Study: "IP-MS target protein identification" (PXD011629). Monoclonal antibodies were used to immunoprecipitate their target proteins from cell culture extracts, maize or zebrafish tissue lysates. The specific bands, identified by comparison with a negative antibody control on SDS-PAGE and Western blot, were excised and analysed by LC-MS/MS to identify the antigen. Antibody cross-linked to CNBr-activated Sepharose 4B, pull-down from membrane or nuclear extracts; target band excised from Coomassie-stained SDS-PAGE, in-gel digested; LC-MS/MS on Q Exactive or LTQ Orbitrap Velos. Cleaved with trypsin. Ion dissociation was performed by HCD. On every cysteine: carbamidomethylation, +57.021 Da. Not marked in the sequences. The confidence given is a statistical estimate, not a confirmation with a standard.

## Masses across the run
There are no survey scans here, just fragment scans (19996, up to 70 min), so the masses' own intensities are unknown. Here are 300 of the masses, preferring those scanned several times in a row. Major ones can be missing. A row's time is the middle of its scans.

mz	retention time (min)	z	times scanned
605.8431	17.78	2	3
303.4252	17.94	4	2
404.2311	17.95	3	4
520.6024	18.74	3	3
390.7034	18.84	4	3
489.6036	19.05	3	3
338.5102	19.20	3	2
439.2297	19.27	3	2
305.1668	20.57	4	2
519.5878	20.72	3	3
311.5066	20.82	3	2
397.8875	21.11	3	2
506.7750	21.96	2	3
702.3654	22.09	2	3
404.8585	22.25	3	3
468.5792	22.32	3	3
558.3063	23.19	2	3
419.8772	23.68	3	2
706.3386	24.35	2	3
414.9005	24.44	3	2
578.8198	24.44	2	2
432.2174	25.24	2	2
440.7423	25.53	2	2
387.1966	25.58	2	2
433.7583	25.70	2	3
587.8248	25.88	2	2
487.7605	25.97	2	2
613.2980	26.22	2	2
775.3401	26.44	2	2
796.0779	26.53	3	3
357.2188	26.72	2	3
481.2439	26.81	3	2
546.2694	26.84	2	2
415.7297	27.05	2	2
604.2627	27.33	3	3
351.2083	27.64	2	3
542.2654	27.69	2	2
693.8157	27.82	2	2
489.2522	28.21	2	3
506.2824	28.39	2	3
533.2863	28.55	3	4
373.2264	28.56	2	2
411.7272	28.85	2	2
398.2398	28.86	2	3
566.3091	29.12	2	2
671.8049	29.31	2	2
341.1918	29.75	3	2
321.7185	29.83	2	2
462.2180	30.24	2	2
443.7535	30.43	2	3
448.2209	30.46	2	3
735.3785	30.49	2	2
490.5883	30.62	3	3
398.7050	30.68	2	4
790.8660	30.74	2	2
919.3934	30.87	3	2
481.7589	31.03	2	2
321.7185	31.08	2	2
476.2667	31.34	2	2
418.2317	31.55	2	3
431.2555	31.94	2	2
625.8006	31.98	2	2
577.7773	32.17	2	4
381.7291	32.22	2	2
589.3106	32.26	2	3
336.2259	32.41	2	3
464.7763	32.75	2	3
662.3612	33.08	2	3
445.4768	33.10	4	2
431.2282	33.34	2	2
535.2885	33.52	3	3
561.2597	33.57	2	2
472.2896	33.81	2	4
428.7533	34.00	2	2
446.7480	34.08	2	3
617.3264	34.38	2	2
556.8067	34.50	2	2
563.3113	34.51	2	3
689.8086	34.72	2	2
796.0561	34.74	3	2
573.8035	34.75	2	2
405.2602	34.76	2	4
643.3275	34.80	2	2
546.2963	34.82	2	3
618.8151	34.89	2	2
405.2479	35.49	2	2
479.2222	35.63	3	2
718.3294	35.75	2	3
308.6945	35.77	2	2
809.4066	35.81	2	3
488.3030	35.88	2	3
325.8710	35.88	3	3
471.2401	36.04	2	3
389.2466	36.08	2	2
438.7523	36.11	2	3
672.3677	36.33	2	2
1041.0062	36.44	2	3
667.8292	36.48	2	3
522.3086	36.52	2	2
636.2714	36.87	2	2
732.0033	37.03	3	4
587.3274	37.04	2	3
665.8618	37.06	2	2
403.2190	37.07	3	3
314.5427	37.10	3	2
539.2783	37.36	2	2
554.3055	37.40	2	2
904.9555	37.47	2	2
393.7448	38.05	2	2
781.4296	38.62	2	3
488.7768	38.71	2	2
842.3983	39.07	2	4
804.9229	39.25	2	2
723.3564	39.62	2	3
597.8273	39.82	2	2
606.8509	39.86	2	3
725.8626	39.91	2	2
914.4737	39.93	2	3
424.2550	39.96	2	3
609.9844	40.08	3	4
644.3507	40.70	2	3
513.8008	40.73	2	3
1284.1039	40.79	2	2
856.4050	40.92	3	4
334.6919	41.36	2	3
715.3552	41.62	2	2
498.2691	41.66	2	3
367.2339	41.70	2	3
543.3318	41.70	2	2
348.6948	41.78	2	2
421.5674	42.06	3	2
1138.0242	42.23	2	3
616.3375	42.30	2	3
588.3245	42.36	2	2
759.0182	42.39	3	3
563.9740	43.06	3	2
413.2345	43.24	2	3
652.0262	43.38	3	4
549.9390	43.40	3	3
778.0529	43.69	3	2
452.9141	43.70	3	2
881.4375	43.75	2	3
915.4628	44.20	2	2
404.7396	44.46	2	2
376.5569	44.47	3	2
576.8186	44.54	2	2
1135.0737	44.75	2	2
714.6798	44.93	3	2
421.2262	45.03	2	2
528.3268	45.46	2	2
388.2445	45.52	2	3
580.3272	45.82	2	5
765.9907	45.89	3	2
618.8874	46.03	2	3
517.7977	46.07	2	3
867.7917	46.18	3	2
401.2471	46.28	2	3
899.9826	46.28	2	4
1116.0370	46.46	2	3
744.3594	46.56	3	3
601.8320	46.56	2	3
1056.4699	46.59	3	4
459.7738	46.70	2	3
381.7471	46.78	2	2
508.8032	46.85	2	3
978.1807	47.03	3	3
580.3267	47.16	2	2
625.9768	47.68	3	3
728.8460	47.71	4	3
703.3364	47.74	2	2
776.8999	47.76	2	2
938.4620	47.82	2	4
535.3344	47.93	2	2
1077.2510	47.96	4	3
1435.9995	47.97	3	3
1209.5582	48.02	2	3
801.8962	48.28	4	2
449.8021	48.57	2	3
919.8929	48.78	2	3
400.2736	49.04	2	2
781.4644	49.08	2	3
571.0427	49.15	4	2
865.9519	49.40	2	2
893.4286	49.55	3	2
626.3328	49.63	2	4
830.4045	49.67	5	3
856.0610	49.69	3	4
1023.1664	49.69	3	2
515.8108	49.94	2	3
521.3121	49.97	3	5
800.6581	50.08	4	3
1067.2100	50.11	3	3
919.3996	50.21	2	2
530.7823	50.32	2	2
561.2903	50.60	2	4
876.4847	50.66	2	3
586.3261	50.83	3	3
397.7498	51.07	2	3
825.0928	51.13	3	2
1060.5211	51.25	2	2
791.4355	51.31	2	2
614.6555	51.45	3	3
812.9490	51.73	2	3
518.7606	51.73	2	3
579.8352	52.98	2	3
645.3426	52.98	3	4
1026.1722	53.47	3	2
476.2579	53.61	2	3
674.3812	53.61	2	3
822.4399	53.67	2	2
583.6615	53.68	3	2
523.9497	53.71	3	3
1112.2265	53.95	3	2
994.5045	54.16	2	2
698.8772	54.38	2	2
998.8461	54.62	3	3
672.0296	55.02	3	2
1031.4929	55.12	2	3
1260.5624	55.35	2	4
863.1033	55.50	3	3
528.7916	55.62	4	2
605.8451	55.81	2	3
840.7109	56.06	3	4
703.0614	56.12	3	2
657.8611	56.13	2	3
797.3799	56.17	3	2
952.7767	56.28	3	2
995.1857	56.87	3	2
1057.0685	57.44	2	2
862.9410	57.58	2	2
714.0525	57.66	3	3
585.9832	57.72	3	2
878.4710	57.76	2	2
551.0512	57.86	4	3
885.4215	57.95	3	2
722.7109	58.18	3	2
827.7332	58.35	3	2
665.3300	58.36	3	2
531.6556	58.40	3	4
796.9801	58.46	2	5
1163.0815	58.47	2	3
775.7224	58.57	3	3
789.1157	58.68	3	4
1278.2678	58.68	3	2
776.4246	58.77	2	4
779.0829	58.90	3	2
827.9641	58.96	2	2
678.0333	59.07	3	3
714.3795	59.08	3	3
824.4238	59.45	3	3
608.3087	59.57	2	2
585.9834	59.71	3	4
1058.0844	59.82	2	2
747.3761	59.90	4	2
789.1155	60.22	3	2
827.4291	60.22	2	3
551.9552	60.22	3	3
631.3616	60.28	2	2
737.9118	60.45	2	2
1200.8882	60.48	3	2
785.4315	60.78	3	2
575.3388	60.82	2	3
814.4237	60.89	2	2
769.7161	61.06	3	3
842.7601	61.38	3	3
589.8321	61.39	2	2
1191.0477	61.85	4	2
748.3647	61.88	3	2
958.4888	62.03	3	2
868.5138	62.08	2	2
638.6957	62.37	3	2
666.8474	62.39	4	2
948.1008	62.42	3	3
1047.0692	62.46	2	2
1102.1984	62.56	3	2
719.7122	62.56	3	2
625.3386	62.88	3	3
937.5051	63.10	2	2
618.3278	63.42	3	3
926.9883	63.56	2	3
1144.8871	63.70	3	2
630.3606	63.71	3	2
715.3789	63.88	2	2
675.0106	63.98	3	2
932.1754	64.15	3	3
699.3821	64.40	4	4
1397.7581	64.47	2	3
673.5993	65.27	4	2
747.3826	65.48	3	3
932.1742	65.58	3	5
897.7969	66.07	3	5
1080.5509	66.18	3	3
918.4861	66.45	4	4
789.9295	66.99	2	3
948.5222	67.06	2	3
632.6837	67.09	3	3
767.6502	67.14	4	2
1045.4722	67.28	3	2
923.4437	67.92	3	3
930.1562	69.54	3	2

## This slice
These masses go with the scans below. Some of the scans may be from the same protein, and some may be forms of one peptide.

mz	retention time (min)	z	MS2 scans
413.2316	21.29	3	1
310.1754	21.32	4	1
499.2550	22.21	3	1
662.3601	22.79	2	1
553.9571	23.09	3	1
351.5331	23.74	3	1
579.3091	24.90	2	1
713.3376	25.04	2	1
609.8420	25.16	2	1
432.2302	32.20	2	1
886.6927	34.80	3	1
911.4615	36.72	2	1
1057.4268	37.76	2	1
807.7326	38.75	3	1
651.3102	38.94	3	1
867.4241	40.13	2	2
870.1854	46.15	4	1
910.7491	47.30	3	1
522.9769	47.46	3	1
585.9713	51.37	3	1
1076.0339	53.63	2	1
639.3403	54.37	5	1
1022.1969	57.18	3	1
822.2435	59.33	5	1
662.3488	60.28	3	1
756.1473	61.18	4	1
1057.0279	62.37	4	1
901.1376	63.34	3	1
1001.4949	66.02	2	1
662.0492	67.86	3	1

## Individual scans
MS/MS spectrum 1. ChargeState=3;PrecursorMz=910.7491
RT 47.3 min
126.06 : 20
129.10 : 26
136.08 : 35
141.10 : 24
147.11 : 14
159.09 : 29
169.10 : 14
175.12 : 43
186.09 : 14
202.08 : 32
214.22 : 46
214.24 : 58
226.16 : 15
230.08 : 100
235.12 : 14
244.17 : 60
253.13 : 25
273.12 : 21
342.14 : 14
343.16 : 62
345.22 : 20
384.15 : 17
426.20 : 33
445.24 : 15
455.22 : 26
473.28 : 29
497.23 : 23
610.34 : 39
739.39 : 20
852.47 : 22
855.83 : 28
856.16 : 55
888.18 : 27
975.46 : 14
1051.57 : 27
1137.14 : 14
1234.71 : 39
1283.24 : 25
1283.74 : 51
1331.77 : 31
Peak identities: 175.12 [y1 +R], 345.22 [y3 +AV], 473.28 [y4 +Q], 610.34 [y5 +H], 739.39 [y6 +E], 852.47 [y7 +L], 1051.57 [y9 +AQ], 230.08 [b2 +ND], 343.16 [b3 +I], 426.20 [b4-18], 497.23 [b5-18], 202.08 [a2], 159.09 [imm. W]
Call: NDITAWQECVNNSM(ox)AQLEHQAVR (confidence 90%)

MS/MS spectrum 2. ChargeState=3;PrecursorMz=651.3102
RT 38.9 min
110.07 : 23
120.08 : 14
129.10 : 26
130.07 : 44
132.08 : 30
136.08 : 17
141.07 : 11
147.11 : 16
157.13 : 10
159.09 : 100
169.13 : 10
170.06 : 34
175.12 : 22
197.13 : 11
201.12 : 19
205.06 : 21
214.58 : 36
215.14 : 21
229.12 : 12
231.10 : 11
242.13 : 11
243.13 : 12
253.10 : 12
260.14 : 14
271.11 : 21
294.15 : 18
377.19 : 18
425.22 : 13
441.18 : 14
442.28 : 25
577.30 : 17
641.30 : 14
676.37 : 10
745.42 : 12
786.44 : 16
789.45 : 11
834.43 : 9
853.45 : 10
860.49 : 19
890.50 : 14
Peak identities: 147.11 [y1 +K], 294.15 [y2 +M(ox)], 441.18 [y3 +M(ox)], 641.30 [y5 +TV], 853.45 [y7 +LV], 129.10 [y1-18], 377.19 [y3-64], 577.30 [y5-64], 676.37 [y6-64], 890.50 [y8-64], 260.14 [a2], 110.07 [imm. H], 159.09 [imm. W]
Call: WTEIEDSHTLVTVM(ox)M(ox)K (confidence 90%)

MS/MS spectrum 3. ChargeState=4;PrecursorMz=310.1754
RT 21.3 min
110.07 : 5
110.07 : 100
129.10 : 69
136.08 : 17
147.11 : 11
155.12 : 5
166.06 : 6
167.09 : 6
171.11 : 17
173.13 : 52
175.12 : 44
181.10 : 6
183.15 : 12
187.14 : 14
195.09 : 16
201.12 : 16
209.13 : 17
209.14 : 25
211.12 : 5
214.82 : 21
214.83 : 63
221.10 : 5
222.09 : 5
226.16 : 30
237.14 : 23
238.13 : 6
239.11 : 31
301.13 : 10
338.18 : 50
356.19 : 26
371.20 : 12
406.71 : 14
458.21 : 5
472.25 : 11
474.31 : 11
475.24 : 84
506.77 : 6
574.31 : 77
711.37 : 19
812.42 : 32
Peak identities: 175.12 [y1 +R], 338.18 [y2 +Y], 475.24 [y3 +H], 238.13 [y3^2+], 574.31 [y4 +V], 711.37 [y5 +H], 356.19 [y5^2+], 812.42 [y6 +T], 406.71 [y6^2+], 506.77 [y8^2+ +TV], 226.16 [b2 +KP], 458.21 [y3-17], 209.13 [b2-17], 173.13 [int TV-28], 201.12 [int TV], 209.14 [int HV-28], 211.12 [int TH-28], 221.10 [int TH-18], 237.14 [int HV], 239.11 [int TH], 301.13 [int HY], 110.07 [imm. H], 136.08 [imm. Y]
Call: KPTVTHVHYR (confidence 99%)

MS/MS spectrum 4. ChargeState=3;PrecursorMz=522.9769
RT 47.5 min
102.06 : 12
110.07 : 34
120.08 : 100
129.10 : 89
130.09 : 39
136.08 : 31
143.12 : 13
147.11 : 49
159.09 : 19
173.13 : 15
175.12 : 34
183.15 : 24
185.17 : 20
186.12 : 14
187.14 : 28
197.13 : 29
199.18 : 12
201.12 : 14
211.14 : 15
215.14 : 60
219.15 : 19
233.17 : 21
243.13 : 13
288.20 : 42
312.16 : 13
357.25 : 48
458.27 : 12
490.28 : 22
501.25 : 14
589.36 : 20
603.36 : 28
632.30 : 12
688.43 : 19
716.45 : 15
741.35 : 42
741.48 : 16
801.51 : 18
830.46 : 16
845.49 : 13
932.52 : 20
Peak identities: 147.11 [y1 +K], 357.25 [y3 +PL], 741.48 [y7], 129.10 [y1-18], 130.09 [y1-17], 186.12 [b3-18^2+], 110.07 [imm. H], 120.08 [imm. F], 159.09 [imm. W]
Call: KFIWNHGITLPLK (confidence 90%)

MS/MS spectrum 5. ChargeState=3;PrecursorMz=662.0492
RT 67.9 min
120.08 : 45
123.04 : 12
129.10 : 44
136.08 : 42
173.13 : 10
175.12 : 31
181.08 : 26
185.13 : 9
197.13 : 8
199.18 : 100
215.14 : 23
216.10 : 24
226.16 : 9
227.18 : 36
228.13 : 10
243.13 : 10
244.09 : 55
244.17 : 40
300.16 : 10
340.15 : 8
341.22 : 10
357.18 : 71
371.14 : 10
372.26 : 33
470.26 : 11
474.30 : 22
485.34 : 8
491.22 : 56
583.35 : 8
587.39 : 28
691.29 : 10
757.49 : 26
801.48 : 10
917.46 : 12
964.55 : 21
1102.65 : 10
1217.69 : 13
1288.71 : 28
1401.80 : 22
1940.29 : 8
Peak identities: 244.17 [y2 +PK], 372.26 [y3 +K], 485.34 [y4 +L], 1102.65 [y9], 1217.69 [y10 +D], 1288.71 [y11 +A], 1401.80 [y12 +I], 227.18 [b2 +LL], 341.22 [b3 +N], 470.26 [b4 +E], 583.35 [b5 +I], 129.10 [y1-18], 226.16 [y2-18], 199.18 [a2], 300.16 [int IAD], 357.18 [int LNE], 120.08 [imm. F]
Call: LLNEIIADFDELLLKPK (confidence 99%)

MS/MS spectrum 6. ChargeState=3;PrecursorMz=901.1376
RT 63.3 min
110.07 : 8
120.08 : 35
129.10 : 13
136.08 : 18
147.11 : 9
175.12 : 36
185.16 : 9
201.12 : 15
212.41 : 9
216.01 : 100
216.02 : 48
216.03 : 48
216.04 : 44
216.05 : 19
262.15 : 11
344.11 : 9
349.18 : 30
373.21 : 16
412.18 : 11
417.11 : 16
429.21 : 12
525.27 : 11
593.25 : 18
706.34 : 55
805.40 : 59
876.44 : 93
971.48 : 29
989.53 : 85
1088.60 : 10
Peak identities: 175.12 [y1 +R], 262.15 [y2 +S], 349.18 [y3 +S], 593.25 [y5 +ED], 706.34 [y6 +L], 805.40 [y7 +V], 876.44 [y8 +A], 989.53 [y9 +L], 1088.60 [y10 +V], 201.12 [b2 +IS], 429.21 [b4 +NN], 412.18 [b4-17], 525.27 [b5-17]
Call: ISNNITLREDQLDTVLAVLEDSSR (confidence 90%)

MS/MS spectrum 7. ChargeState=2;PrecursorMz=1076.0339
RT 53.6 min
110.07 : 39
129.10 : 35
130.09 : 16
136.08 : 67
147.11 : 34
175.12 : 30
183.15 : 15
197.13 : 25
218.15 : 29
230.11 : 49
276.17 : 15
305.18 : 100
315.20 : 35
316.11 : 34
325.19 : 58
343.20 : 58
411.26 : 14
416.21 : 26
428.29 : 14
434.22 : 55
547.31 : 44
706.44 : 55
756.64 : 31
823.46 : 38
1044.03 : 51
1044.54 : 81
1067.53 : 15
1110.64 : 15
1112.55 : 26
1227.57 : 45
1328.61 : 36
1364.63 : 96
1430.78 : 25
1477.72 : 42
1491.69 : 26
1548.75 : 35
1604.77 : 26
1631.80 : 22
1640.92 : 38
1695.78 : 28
Peak identities: 147.11 [y1 +K], 218.15 [y2 +A], 305.18 [y3 +S], 434.22 [y4 +E], 547.31 [y5 +L], 823.46 [y7 +YL], 1112.55 [y10 +SSD], 1227.57 [y11 +D], 1364.63 [y12 +H], 1477.72 [y13 +L], 1548.75 [y14 +A], 1695.78 [y15 +M(ox)], 230.11 [b3 +AGT], 343.20 [b4 +L], 1328.61 [b13], 1491.69 [b14 +Y], 1604.77 [b15 +L], 129.10 [y1-18], 130.09 [y1-17], 416.21 [y4-18], 1631.80 [y15-64], 325.19 [b4-18], 315.20 [a4], 1044.03 [parent-64^2+], 1067.53 [parent-17^2+], 110.07 [imm. H], 136.08 [imm. Y], 1044.54 [parent-64^2+ 13C]
Call: AGTLIM(ox)ALHDSSDYLLESAK (confidence 99%)

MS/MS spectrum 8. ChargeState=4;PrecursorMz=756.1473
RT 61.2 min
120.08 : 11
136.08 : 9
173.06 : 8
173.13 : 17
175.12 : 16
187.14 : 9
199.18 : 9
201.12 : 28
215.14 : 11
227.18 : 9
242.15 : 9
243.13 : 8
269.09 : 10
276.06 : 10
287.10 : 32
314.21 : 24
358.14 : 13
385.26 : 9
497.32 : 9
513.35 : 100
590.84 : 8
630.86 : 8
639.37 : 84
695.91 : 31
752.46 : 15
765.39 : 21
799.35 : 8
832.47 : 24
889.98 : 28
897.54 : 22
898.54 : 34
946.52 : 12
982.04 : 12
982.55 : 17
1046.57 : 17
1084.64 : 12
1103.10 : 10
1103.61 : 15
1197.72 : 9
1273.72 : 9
Peak identities: 175.12 [y1 +R], 385.26 [y3 +PL], 513.35 [y4 +K], 590.84 [y10^2+], 639.37 [y11^2+ +P], 695.91 [y12^2+ +L], 752.46 [y13^2+ +I], 832.47 [y14^2+ +C], 889.98 [y15^2+ +D], 946.52 [y16^2+ +L], 982.04 [y17^2+ +A], 1046.57 [y18^2+ +E], 1103.10 [y19^2+ +L], 173.06 [b2 +DG], 287.10 [b3 +N], 358.14 [b4 +A], 630.86 [y11-17^2+], 269.09 [b3-18], 799.35 [b9-18], 187.14 [int TL-28], 199.18 [int LL-28], 215.14 [int TL], 227.18 [int LL], 243.13 [int LE], 276.06 [int DC], 982.55 [y17^2+ 13C], 1103.61 [y19^2+ 13C]
Call: DGNASGTTLLEALDCILPPTRPTDKPLR (confidence 99%)

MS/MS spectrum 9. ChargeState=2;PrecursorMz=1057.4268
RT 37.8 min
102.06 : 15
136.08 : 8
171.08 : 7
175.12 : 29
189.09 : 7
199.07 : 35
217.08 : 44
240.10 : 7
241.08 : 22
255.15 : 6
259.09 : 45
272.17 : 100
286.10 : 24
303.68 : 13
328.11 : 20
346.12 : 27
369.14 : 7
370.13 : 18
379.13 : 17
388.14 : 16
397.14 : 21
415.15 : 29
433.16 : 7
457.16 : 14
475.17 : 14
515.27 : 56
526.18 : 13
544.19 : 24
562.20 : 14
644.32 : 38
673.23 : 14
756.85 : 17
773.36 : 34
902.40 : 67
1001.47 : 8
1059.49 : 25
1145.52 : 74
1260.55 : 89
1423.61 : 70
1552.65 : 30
Peak identities: 175.12 [y1 +R], 272.17 [y2 +P], 515.27 [y4 +GW], 644.32 [y5 +E], 773.36 [y6 +E], 902.40 [y7 +E], 1001.47 [y8 +V], 1145.52 [y10 +SG], 1260.55 [y11 +D], 1423.61 [y12 +Y], 1552.65 [y13 +E], 217.08 [b2 +ES], 433.16 [b4 +SE], 562.20 [b5 +E], 255.15 [y2-17], 199.07 [b2-18], 286.10 [b3-18], 415.15 [b4-18], 544.19 [b5-18], 673.23 [b6-18], 102.06 [a1], 189.09 [a2], 241.08 [int EE-18], 259.09 [int EE], 328.11 [int SEE-18], 346.12 [int SEE], 370.13 [int EEE-18], 388.14 [int EEE], 475.17 [int SEEE], 136.08 [imm. Y]
Call: ESSEEEYDSGVEEEGWPR (confidence 98%)

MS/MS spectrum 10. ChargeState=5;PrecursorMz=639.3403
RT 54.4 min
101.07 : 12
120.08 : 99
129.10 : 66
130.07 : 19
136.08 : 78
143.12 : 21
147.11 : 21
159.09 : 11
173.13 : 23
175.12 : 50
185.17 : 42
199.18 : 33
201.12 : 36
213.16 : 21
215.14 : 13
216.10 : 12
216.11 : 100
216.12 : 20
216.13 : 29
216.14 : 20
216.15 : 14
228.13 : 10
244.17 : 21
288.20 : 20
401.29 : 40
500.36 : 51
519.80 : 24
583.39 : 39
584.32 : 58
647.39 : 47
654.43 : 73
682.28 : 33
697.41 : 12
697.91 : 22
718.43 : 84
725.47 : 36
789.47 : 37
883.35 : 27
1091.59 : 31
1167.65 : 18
Peak identities: 175.12 [y1 +R], 288.20 [y2 +I], 401.29 [y3 +L], 500.36 [y4 +V], 647.39 [y5 +M(ox)], 718.43 [y6 +A], 789.47 [y7 +A], 519.80 [b9^2+], 1167.65 [b10 +E], 584.32 [b10^2+], 697.41 [b12^2+ +LL], 583.39 [y5-64], 654.43 [y6-64], 725.47 [y7-64], 228.13 [int LGG], 101.07 [imm. Q]
Call: KATRPEELLELLGGSHDLDSNQAAM(ox)VLIR (confidence 90%)

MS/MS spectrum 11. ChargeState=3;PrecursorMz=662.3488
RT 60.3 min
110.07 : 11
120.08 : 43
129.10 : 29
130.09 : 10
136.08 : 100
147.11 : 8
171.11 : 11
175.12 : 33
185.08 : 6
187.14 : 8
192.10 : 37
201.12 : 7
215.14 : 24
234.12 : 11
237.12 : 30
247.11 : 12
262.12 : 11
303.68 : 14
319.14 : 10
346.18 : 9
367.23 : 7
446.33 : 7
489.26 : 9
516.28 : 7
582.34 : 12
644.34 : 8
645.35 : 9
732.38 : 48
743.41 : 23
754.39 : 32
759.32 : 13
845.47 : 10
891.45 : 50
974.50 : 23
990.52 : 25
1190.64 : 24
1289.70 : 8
Peak identities: 175.12 [y1 +R], 582.34 [y4 +FFI], 754.39 [y6 +GD], 891.45 [y7 +H], 990.52 [y8 +V], 1190.64 [y10 +SL], 1289.70 [y11 +V], 645.35 [y11^2+], 247.11 [b2-18], 237.12 [a2], 171.11 [int GI], 201.12 [int SL], 234.12 [int NF-28], 262.12 [int NF], 319.14 [int NFG], 110.07 [imm. H], 120.08 [imm. F], 136.08 [imm. Y]
Call: YTNFGIVSLVHGDFFIR (confidence 90%)

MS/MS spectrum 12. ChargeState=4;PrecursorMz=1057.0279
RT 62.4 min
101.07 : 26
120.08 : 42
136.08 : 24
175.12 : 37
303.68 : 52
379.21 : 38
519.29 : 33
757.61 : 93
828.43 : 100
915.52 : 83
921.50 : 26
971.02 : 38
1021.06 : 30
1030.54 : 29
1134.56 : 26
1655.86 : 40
Peak identities: 175.12 [y1 +R], 379.21 [y3 +FG], 915.52 [y8], 1030.54 [y9 +D], 1655.86 [y14], 828.43 [y14^2+], 971.02 [y17^2+ +TLA], 1134.56 [b12], 101.07 [imm. Q], 120.08 [imm. F]
Call: FTGAGILAM(ox)ANAGPDTN(deam)GSQFFVTLAPTQWLDGKHTIFGR (confidence 40%); else FTGAGILAM(ox)ANAGPDTNGSQFFVTLAPTQWLDGKHTIFGR with an M+1 precursor (confidence 15%)
The extra dalton could be deamidation or an isotope peak.

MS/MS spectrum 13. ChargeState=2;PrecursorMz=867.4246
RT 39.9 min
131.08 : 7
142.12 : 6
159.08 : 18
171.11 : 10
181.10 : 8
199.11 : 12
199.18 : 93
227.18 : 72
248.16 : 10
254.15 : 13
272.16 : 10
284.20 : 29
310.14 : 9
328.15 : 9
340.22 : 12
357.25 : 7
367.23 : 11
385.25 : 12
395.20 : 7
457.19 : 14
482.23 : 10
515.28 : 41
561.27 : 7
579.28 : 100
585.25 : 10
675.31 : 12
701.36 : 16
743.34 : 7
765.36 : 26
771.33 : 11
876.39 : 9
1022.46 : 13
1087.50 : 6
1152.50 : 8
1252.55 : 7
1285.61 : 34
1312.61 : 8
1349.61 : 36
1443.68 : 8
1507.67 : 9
Peak identities: 248.16 [y2 +TK], 395.20 [y3 +M(ox)], 482.23 [y4 +S], 579.28 [y5 +P], 765.36 [y6 +W], 1022.46 [y8 +EQ], 1252.55 [y10 +TE], 1349.61 [y11 +P], 675.31 [y11^2+], 1507.67 [y13 +GT], 227.18 [b2 +LL], 284.20 [b3 +G], 385.25 [b4 +T], 515.28 [y5-64], 561.27 [y5-18], 701.36 [y6-64], 876.39 [y7-17], 1087.50 [y9-64], 1285.61 [y11-64], 1443.68 [y13-64], 367.23 [b4-18], 199.18 [a2], 357.25 [a4], 131.08 [int GT-28], 159.08 [int GT], 171.11 [int LG], 181.10 [int TP-18], 199.11 [int TP], 254.15 [int LGT-18], 272.16 [int LGT], 310.14 [int PTE-18], 328.15 [int PTE], 457.19 [int PTEE], 585.25 [int PTEEQ], 771.33 [int PTEEQW]
Call: LLGTPTEEQWPSM(ox)TK (confidence 99%)

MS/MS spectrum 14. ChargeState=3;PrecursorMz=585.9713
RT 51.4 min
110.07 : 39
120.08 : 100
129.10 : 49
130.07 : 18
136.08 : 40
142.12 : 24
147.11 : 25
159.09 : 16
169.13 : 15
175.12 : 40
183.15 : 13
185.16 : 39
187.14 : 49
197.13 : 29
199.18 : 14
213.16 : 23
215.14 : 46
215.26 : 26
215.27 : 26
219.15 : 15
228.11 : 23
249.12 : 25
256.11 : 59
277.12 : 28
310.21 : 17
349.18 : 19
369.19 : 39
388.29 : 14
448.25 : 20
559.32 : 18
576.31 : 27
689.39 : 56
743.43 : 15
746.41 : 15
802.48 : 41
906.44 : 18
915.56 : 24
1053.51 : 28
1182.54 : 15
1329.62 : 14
Peak identities: 147.11 [y1 +K], 388.29 [y3 +LK], 746.41 [y6 +DQD], 906.44 [y7 +C], 1053.51 [y8 +F], 1182.54 [y9 +E], 1329.62 [y10 +F], 215.14 [b2 +LT], 129.10 [y1-18], 197.13 [b2-18], 310.21 [b3-18], 187.14 [a2], 120.08 [imm. F]
Call: LTLVFEFCDQDLKK (confidence 99%)

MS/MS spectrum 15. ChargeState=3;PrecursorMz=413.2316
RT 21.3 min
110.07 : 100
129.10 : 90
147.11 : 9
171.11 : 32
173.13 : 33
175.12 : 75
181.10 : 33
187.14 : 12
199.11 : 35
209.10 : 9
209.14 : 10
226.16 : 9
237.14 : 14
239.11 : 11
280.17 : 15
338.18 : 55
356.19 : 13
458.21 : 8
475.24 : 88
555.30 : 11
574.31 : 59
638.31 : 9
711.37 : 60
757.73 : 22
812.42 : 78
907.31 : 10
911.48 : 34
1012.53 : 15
The same neutral mass as scan 3, at another charge and at about the same time. The peaks in common include scan 3's b2, y1, y2, y3, y4, y5, y5^2+ and y6.
Peak identities: 175.12 [y1 +R], 338.18 [y2 +Y], 475.24 [y3 +H], 574.31 [y4 +V], 711.37 [y5 +H], 356.19 [y5^2+], 812.42 [y6 +T], 911.48 [y7 +V], 1012.53 [y8 +T], 555.30 [y9^2+ +P], 226.16 [b2 +KP], 458.21 [y3-17], 171.11 [int PT-28], 181.10 [int PT-18], 199.11 [int PT], 209.14 [int HV-28], 237.14 [int HV], 239.11 [int TH], 110.07 [imm. H]
Call: KPTVTHVHYR (confidence 99%)

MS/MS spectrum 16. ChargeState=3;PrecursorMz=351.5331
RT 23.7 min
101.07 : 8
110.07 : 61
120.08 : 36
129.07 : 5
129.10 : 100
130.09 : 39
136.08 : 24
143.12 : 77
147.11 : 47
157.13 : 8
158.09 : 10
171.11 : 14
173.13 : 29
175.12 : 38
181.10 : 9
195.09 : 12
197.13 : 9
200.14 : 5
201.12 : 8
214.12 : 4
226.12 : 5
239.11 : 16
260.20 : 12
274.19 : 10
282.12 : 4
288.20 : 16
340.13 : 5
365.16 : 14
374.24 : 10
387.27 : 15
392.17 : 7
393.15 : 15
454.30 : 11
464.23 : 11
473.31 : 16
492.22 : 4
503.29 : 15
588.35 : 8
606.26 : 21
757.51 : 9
Peak identities: 147.11 [y1 +K], 260.20 [y2 +L], 374.24 [y3 +N], 473.31 [y4 +V], 171.11 [b2 +AV], 129.10 [y1-18], 130.09 [y1-17], 143.12 [a2], 282.12 [int SGH], 101.07 [imm. Q], 110.07 [imm. H]
Call: AVQSGHVNLK (confidence 99%)

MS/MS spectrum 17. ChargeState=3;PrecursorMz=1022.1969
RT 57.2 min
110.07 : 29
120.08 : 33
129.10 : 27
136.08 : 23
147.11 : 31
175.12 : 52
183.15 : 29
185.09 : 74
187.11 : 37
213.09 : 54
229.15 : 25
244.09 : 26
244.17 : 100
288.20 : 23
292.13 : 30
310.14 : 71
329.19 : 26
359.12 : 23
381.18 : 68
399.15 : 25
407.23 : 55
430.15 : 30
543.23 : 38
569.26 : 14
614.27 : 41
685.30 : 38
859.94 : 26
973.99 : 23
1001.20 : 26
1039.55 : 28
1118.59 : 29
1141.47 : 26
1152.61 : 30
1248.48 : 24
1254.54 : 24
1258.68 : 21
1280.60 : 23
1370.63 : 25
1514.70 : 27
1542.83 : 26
Against scan 10, the neutral mass is about 128.10 Da lighter. Recurring here: scan 10's y1 and y2. Moved by the same mass: scan 10's b10 to 1039.55 (b9 here).
Peak identities: 175.12 [y1 +R], 288.20 [y2 +I], 1118.59 [y10], 329.19 [b3 +ATR], 1039.55 [b9], 859.94 [b16^2+], 973.99 [b18^2+ +LD], 110.07 [imm. H]
Call: ATRPEELLELLGGSHDLDSNQAAM(ox)VLIR (confidence 90%)
Further peaks fit a co-eluting peptide: DVNEDPGEDVALLSVSFEDTEATQVYPK [z=3] - 147.11 [y1], 244.17 [y2], 407.23 [y3], 1141.47 [b11], 1254.54 [b12], 1280.60 [y11], 1514.70 [y13]

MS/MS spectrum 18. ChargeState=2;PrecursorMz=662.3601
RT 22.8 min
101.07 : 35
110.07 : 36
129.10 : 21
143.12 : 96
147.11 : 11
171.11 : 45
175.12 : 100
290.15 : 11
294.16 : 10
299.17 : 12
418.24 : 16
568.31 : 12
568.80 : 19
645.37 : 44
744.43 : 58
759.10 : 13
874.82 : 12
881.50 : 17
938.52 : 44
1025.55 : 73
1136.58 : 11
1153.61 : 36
Against scan 16, this peptide measures about 271.13 Da heavier. Shared peaks include that scan's b2. Shifted by that mass: that scan's y1 to 418.24 (y3 here), y3 to 645.37 (y5 here), y4 to 744.43 (y6 here).
Peak identities: 175.12 [y1 +R], 290.15 [y2 +D], 418.24 [y3 +K], 645.37 [y5 +NL], 744.43 [y6 +V], 881.50 [y7 +H], 938.52 [y8 +G], 1025.55 [y9 +S], 1153.61 [y10 +Q], 171.11 [b2 +AV], 299.17 [b3 +Q], 1136.58 [y10-17], 568.31 [y10-18^2+], 568.80 [y10-17^2+], 143.12 [a2], 294.16 [int GHV], 101.07 [imm. Q], 110.07 [imm. H]
Call: AVQSGHVNLKDR (confidence 99%)

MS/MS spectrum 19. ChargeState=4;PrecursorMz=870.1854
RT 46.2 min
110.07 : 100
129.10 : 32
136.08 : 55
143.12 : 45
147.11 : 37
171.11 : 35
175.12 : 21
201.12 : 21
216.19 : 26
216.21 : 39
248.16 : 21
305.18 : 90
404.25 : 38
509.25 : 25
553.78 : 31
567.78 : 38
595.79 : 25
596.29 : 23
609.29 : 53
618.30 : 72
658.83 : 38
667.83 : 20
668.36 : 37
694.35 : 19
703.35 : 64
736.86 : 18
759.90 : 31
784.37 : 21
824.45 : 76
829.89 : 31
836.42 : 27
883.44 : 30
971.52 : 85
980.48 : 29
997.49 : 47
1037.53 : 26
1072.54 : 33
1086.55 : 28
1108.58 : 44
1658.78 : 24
Peak identities: 147.11 [y1 +K], 248.16 [y2 +T], 305.18 [y3 +G], 404.25 [y4 +V], 668.36 [y6 +TY], 824.45 [y8 +GV], 971.52 [y9 +F], 1108.58 [y10 +H], 736.86 [y13^2+ +SNY], 1658.78 [y15 +GE], 829.89 [y15^2+], 980.48 [y18^2+ +STI], 1072.54 [y20^2+ +AL], 171.11 [b2 +GL], 509.25 [b5 +SNH], 784.37 [b7 +FQ], 883.44 [b8 +V], 997.49 [b9 +N], 567.78 [b10^2+ +H], 618.30 [b11^2+ +T], 667.83 [b12^2+ +V], 703.35 [b13^2+ +A], 759.90 [b14^2+ +L], 129.10 [y1-18], 609.29 [b11-18^2+], 658.83 [b12-18^2+], 694.35 [b13-18^2+], 143.12 [a2], 201.12 [int LS], 110.07 [imm. H], 136.08 [imm. Y]
Call: GLSNHFQVNHTVALSTIGESNYHFGVTYVGTK (confidence 99%)

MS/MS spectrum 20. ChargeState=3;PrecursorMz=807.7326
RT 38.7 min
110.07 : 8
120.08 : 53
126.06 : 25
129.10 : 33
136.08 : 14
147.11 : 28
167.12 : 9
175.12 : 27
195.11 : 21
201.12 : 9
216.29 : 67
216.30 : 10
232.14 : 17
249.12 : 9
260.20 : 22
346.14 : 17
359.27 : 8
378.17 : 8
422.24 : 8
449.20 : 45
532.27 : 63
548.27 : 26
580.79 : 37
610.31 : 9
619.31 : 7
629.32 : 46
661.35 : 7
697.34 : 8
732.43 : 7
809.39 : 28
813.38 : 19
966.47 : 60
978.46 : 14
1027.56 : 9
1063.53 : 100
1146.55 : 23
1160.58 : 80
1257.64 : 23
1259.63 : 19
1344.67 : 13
Peak identities: 175.12 [y1 +R], 610.31 [y5], 697.34 [y6 +S], 966.47 [y9 +PTA], 1063.53 [y10 +P], 532.27 [y10^2+], 1160.58 [y11 +P], 580.79 [y11^2+], 1257.64 [y12 +P], 629.32 [y12^2+], 1344.67 [y13 +S], 978.46 [b9], 813.38 [b8-18], 1146.55 [b11-18], 167.12 [int PP-28], 195.11 [int PP], 346.14 [int PM(ox)T], 619.31 [int PTSSFV], 110.07 [imm. H], 120.08 [imm. F]
Call: IPM(ox)TPTSSFVSPPPPTASPHSNR (confidence 90%)

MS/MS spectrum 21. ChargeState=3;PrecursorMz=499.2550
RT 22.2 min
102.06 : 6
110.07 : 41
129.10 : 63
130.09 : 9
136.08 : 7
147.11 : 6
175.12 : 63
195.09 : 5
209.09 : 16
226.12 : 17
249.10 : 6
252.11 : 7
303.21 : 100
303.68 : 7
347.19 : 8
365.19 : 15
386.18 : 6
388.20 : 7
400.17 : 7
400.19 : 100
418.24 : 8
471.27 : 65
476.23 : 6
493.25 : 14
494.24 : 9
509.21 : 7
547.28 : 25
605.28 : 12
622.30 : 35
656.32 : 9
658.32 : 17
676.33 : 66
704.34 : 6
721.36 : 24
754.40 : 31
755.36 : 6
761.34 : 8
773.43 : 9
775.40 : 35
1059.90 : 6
Peak identities: 175.12 [y1 +R], 303.21 [y2 +K], 418.24 [y3 +D], 547.28 [y4 +E], 676.33 [y5 +E], 775.40 [y6 +V], 388.20 [y6^2+], 365.19 [b3 +LNH], 493.25 [b4 +Q], 622.30 [b5 +E], 721.36 [b6 +V], 658.32 [y5-18], 476.23 [b4-17], 605.28 [b5-17], 704.34 [b6-17], 252.11 [int NH], 494.24 [int HQEV], 509.21 [int NHQE], 102.06 [imm. E], 110.07 [imm. H]
Call: LNHQEVVEEDKR (confidence 99%)

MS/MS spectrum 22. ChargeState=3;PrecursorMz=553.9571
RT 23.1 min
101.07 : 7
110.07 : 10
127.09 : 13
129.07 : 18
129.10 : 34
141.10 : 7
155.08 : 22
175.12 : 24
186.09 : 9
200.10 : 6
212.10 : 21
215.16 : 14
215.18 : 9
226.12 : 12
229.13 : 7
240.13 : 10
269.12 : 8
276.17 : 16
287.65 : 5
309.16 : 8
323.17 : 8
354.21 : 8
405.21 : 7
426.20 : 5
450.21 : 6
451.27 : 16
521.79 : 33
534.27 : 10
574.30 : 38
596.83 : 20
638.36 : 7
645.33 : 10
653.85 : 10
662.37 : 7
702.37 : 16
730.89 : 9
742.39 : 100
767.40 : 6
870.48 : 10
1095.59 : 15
Peak identities: 175.12 [y1 +R], 574.30 [y5], 287.65 [y5^2+], 645.33 [y6 +A], 323.17 [y6^2+], 742.39 [y7 +P], 870.48 [y8 +K], 1095.59 [y10 +PQ], 596.83 [y11^2+ +P], 653.85 [y13^2+ +GG], 702.37 [y14^2+ +P], 730.89 [y15^2+ +G], 129.07 [b2 +AG], 200.10 [b3 +A], 450.21 [b7-18], 101.07 [a2], 127.09 [int GP-28], 155.08 [int GP], 186.09 [int GAG], 212.10 [int GPG], 226.12 [int PQ], 269.12 [int GPGG], 309.16 [int PGGP], 354.21 [int PQK], 451.27 [int PPQK], 534.27 [int PGGPPQ]
Call: AGAGPGGPPQKPAPSSQR (confidence 99%)

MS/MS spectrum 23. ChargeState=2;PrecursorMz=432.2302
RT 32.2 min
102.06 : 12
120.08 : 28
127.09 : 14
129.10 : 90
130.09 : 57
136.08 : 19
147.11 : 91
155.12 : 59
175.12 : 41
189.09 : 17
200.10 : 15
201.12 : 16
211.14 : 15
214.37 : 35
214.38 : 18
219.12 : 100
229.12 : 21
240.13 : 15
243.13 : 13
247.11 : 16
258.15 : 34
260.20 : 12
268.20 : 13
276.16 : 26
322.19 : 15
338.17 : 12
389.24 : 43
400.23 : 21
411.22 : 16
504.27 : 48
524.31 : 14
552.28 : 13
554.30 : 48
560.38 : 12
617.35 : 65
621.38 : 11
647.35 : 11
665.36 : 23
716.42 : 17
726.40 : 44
Peak identities: 147.11 [y1 +K], 276.16 [y2 +E], 389.24 [y3 +L], 504.27 [y4 +D], 617.35 [y5 +I], 716.42 [y6 +V], 247.11 [b2 +M(ox)V], 129.10 [y1-18], 130.09 [y1-17], 258.15 [y2-18], 411.22 [b4-64], 524.31 [b5-64], 219.12 [a2], 400.23 [parent-64^2+], 201.12 [int ID-28], 229.12 [int ID], 243.13 [int LE], 102.06 [imm. E]
Call: M(ox)VIDLEK (confidence 99%)

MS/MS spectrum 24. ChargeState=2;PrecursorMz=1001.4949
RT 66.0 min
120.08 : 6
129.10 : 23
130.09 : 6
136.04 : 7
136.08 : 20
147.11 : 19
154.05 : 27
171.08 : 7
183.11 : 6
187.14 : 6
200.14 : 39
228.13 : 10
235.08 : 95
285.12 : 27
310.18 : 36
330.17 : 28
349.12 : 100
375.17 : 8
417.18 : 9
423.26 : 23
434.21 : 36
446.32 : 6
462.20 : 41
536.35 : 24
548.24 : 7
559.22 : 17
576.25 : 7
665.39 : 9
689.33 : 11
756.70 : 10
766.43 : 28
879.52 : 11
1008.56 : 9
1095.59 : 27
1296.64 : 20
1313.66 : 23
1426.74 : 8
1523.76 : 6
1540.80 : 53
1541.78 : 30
Peak identities: -
Call: no reliable match

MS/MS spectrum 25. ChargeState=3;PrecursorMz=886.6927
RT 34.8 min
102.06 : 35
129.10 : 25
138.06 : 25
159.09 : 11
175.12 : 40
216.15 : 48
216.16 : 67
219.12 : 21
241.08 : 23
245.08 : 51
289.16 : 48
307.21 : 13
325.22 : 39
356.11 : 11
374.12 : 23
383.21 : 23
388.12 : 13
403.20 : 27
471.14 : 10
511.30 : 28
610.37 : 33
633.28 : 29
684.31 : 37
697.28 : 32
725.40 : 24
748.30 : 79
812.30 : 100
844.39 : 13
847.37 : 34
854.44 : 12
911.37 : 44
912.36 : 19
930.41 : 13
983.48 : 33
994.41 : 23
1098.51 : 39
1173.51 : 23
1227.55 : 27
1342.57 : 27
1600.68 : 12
Peak identities: 175.12 [y1 +R], 289.16 [y2 +N], 403.20 [y3 +N], 697.28 [y5 +MM(diox)], 812.30 [y6 +D], 911.37 [y7 +V], 325.22 [b3 +KPV], 511.30 [b4 +W], 610.37 [b5 +V], 725.40 [b6 +D], 854.44 [b7 +E], 983.48 [b8 +E], 1098.51 [b9 +D], 1227.55 [b10 +E], 1342.57 [b11 +D], 1600.68 [b13 +EE], 994.41 [y8-64], 307.21 [b3-18], 245.08 [int DE], 356.11 [int DEE-18], 374.12 [int DEE], 383.21 [int PVW], 102.06 [imm. E], 159.09 [imm. W]
Call: KPVWVDEEDEDEEM(ox)VDMM(diox)NNR (confidence 45%); else KPVWVDEEDEDEEM(ox)VDM(diox)MNNR (confidence 45%)
The peaks do not settle the modification site.

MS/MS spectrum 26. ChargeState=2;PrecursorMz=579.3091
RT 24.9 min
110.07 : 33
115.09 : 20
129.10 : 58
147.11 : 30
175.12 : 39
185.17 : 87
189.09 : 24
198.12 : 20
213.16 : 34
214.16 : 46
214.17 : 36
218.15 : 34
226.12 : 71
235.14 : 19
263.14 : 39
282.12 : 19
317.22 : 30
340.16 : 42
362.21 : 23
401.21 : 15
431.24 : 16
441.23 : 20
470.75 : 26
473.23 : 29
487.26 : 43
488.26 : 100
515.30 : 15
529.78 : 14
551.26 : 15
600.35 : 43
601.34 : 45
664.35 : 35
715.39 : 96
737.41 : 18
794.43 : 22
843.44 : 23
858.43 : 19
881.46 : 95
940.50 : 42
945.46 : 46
Peak identities: 175.12 [y1 +R], 551.26 [y4 +M(ox)QT], 664.35 [y5 +L], 401.21 [y6^2+ +H], 858.43 [y7 +G], 945.46 [y8 +S], 473.23 [y8^2+], 529.78 [y9^2+ +L], 213.16 [b2 +VL], 487.26 [y4-64], 600.35 [y5-64], 737.41 [y6-64], 794.43 [y7-64], 881.46 [y8-64], 441.23 [y8-64^2+], 185.17 [a2], 282.12 [int SGH], 110.07 [imm. H]
Call: VLSGHLM(ox)QTR (confidence 99%)

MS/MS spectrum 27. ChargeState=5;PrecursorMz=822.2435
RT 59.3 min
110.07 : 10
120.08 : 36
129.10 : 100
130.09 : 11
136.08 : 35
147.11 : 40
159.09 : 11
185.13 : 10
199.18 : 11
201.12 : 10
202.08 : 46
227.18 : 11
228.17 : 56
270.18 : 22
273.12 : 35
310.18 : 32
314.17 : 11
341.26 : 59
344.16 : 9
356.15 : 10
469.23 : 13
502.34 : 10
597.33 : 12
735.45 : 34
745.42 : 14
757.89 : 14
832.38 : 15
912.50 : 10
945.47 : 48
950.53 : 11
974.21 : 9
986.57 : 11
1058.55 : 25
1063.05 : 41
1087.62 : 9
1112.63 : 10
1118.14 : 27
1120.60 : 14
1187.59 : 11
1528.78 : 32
Peak identities: 147.11 [y1 +K], 310.18 [y2 +Y], 735.45 [y12^2+], 745.42 [y19^3+], 912.50 [y23^3+], 832.38 [b9], 945.47 [b10 +L], 1058.55 [b11 +L], 1187.59 [b12 +E], 129.10 [y1-18], 130.09 [y1-17], 273.12 [int NAS], 314.17 [int LEA], 136.08 [imm. Y]
Call: KDGNASGTTLLEALDCILPPTRPTDKPLRLPLQDVYK with an M+1 precursor (confidence 25%); else KDGNASGTTLLEALDCILPPTR(cit)PTDKPLRLPLQDVYK (confidence 5%); else KDGNASGTTLLEALDCILPPTRPTDKPLRLPLQ(deam)DVYK (confidence 5%)

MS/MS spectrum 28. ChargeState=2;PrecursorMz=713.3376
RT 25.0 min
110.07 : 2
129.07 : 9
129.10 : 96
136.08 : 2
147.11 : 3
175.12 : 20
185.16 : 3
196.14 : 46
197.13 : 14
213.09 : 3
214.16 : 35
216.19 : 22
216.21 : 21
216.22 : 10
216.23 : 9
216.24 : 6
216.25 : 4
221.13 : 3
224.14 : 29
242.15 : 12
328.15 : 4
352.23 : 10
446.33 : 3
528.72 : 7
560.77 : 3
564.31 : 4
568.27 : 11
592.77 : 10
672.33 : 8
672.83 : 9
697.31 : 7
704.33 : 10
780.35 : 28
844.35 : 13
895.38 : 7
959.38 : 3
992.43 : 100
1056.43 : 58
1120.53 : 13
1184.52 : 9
Peak identities: 175.12 [y1 +R], 568.27 [y4 +TYE], 697.31 [y5 +E], 844.35 [y6 +M(ox)], 959.38 [y7 +D], 1056.43 [y8 +P], 528.72 [y8^2+], 1184.52 [y9 +K], 592.77 [y9^2+], 242.15 [b2 +QI], 780.35 [y6-64], 895.38 [y7-64], 992.43 [y8-64], 1120.53 [y9-64], 560.77 [y9-64^2+], 224.14 [b2-18], 352.23 [b3-18], 564.31 [b5-18], 214.16 [a2], 704.33 [parent-18^2+], 136.08 [imm. Y]
Call: QIKPDM(ox)ETYER (confidence 99%)

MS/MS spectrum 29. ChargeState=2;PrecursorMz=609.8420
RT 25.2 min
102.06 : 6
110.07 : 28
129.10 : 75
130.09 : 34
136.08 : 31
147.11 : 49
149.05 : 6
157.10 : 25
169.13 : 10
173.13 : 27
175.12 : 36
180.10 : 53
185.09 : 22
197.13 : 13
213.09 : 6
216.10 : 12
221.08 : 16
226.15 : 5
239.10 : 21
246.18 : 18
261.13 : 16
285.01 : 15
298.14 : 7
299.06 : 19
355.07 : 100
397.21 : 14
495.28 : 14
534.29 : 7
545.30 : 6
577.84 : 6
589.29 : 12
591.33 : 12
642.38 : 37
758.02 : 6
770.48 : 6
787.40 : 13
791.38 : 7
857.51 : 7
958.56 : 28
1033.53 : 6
Peak identities: 147.11 [y1 +K], 246.18 [y2 +V], 642.38 [y6], 770.48 [y7 +K], 857.51 [y8 +S], 958.56 [y9 +T], 261.13 [b2 +LM(ox)], 129.10 [y1-18], 130.09 [y1-17], 197.13 [b2-64], 577.84 [parent-64^2+], 298.14 [int PAE], 397.21 [int PAEV], 102.06 [imm. E]
Call: LM(ox)TSKPAEVVK (confidence 99%)

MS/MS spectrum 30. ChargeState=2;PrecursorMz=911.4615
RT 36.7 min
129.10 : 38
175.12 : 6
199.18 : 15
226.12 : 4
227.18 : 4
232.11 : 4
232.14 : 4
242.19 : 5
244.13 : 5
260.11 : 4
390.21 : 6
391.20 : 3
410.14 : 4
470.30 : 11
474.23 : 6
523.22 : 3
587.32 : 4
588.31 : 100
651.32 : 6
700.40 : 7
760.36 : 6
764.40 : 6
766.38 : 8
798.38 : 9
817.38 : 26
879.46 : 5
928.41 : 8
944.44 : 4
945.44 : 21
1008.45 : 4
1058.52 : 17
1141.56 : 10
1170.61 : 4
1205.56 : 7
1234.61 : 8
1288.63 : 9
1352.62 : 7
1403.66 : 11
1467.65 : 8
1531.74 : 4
Peak identities: 175.12 [y1 +R], 232.14 [y2 +G], 390.21 [y4 +GT], 588.31 [y6 +PT], 760.36 [y8 +GD], 817.38 [y9 +G], 945.44 [y10 +Q], 1058.52 [y11 +I], 1205.56 [y12 +M(ox)], 1352.62 [y13 +F], 1467.65 [y14 +D], 798.38 [y15^2+ +K], 227.18 [b2 +II], 470.30 [b4 +KD], 764.40 [b6 +FM(ox)], 1234.61 [b11], 474.23 [y5-17], 928.41 [y10-17], 1141.56 [y12-64], 1288.63 [y13-64], 1403.66 [y14-64], 1531.74 [y15-64], 766.38 [y15-64^2+], 700.40 [b6-64], 1170.61 [b11-64], 199.18 [a2], 879.46 [parent-64^2+], 242.19 [int IK], 244.13 [int KD], 391.20 [int KDF], 410.14 [int DFM(ox)], 523.22 [int DFM(ox)I]
Call: IIKDFM(ox)IQGGDPTGTGR (confidence 99%)

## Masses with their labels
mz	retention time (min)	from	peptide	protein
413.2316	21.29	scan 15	KPTVTHVHYR	LPGAT1
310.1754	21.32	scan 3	KPTVTHVHYR	LPGAT1
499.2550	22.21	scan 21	LNHQEVVEEDKR	SYF2
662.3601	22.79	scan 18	AVQSGHVNLKDR	TAF7
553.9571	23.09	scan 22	AGAGPGGPPQKPAPSSQR	UTP18
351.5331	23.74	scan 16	AVQSGHVNLK	TAF7
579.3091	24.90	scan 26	VLSGHLM(ox)QTR	ZC3H14
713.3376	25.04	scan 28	QIKPDM(ox)ETYER	SYF2
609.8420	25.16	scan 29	LM(ox)TSKPAEVVK	INTS4
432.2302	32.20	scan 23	M(ox)VIDLEK	SYF2
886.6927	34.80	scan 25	KPVWVDEEDEDEEM(ox)VDMM(diox)NNR (site uncertain)	UTP18
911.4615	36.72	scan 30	IIKDFM(ox)IQGGDPTGTGR	PPIL1
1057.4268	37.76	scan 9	ESSEEEYDSGVEEEGWPR	CLPX
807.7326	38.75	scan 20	IPM(ox)TPTSSFVSPPPPTASPHSNR	IRF2BP2
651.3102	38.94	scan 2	WTEIEDSHTLVTVM(ox)M(ox)K	TBRG4
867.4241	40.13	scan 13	LLGTPTEEQWPSM(ox)TK	CDK5
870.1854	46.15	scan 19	GLSNHFQVNHTVALSTIGESNYHFGVTYVGTK	TOMM40
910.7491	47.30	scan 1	NDITAWQECVNNSM(ox)AQLEHQAVR	BCAS2
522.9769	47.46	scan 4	KFIWNHGITLPLK	TAF7
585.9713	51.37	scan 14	LTLVFEFCDQDLKK	CDK5
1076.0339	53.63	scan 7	AGTLIM(ox)ALHDSSDYLLESAK	CERS2
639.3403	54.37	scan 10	KATRPEELLELLGGSHDLDSNQAAM(ox)VLIR	TBRG4
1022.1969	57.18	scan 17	ATRPEELLELLGGSHDLDSNQAAM(ox)VLIR	TBRG4
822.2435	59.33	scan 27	KDGNASGTTLLEALDCILPPTRPTDKPLRLPLQDVYK with an M+1 precursor (only a guess)	EEF1A1 (or a close relative), if the peptide is right
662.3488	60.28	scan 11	YTNFGIVSLVHGDFFIR	LPGAT1
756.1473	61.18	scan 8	DGNASGTTLLEALDCILPPTRPTDKPLR	EEF1A1 (or a close relative)
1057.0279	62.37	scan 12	FTGAGILAM(ox)ANAGPDTN(deam)GSQFFVTLAPTQWLDGKHTIFGR (only a guess)	PPIL1, if the peptide is right
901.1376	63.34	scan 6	ISNNITLREDQLDTVLAVLEDSSR	INTS4
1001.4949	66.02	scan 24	unknown	-
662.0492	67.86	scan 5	LLNEIIADFDELLLKPK	ADCY7

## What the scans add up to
- Scans 2, 10 and 17: 3 peptides of FAST kinase domain-containing protein 4 (TBRG4, Q969Z0, Homo sapiens). These scans cover residues 78-106 and 215-230 of its 631 residues.
- Scans 3, 11 and 15: 2 peptides of Acyl-CoA:lysophosphatidylglycerol acyltransferase 1 (LPGAT1, Q92604, Homo sapiens). These scans cover residues 134-150 and 276-285 of its 370 residues.
- Scans 4, 16 and 18: 3 peptides of Transcription initiation factor TFIID subunit 7 (TAF7, Q15545, Homo sapiens). These scans cover residues 31-42 and 129-141 of its 349 residues.
- Scans 6 and 29: 2 peptides of Integrator complex subunit 4 (INTS4, Q96HW7, Homo sapiens). These scans cover residues 438-461 and 787-797 of its 963 residues.
- Scans 13 and 14: 2 peptides of Cyclin-dependent kinase 5 (CDK5, Q00535, Homo sapiens). These scans cover residues 76-89 and 218-232 of its 292 residues.
- Scans 21, 23 and 28: 3 peptides of Pre-mRNA-splicing factor SYF2 (SYF2, O95926, Homo sapiens). These scans cover residues 50-61, 141-151 and 182-188 of its 243 residues.
- Scans 22 and 25: 2 peptides of U3 small nucleolar RNA-associated protein 18 homolog (UTP18, Q9Y5J1, Homo sapiens). These scans cover residues 31-48 and 139-159 of its 556 residues.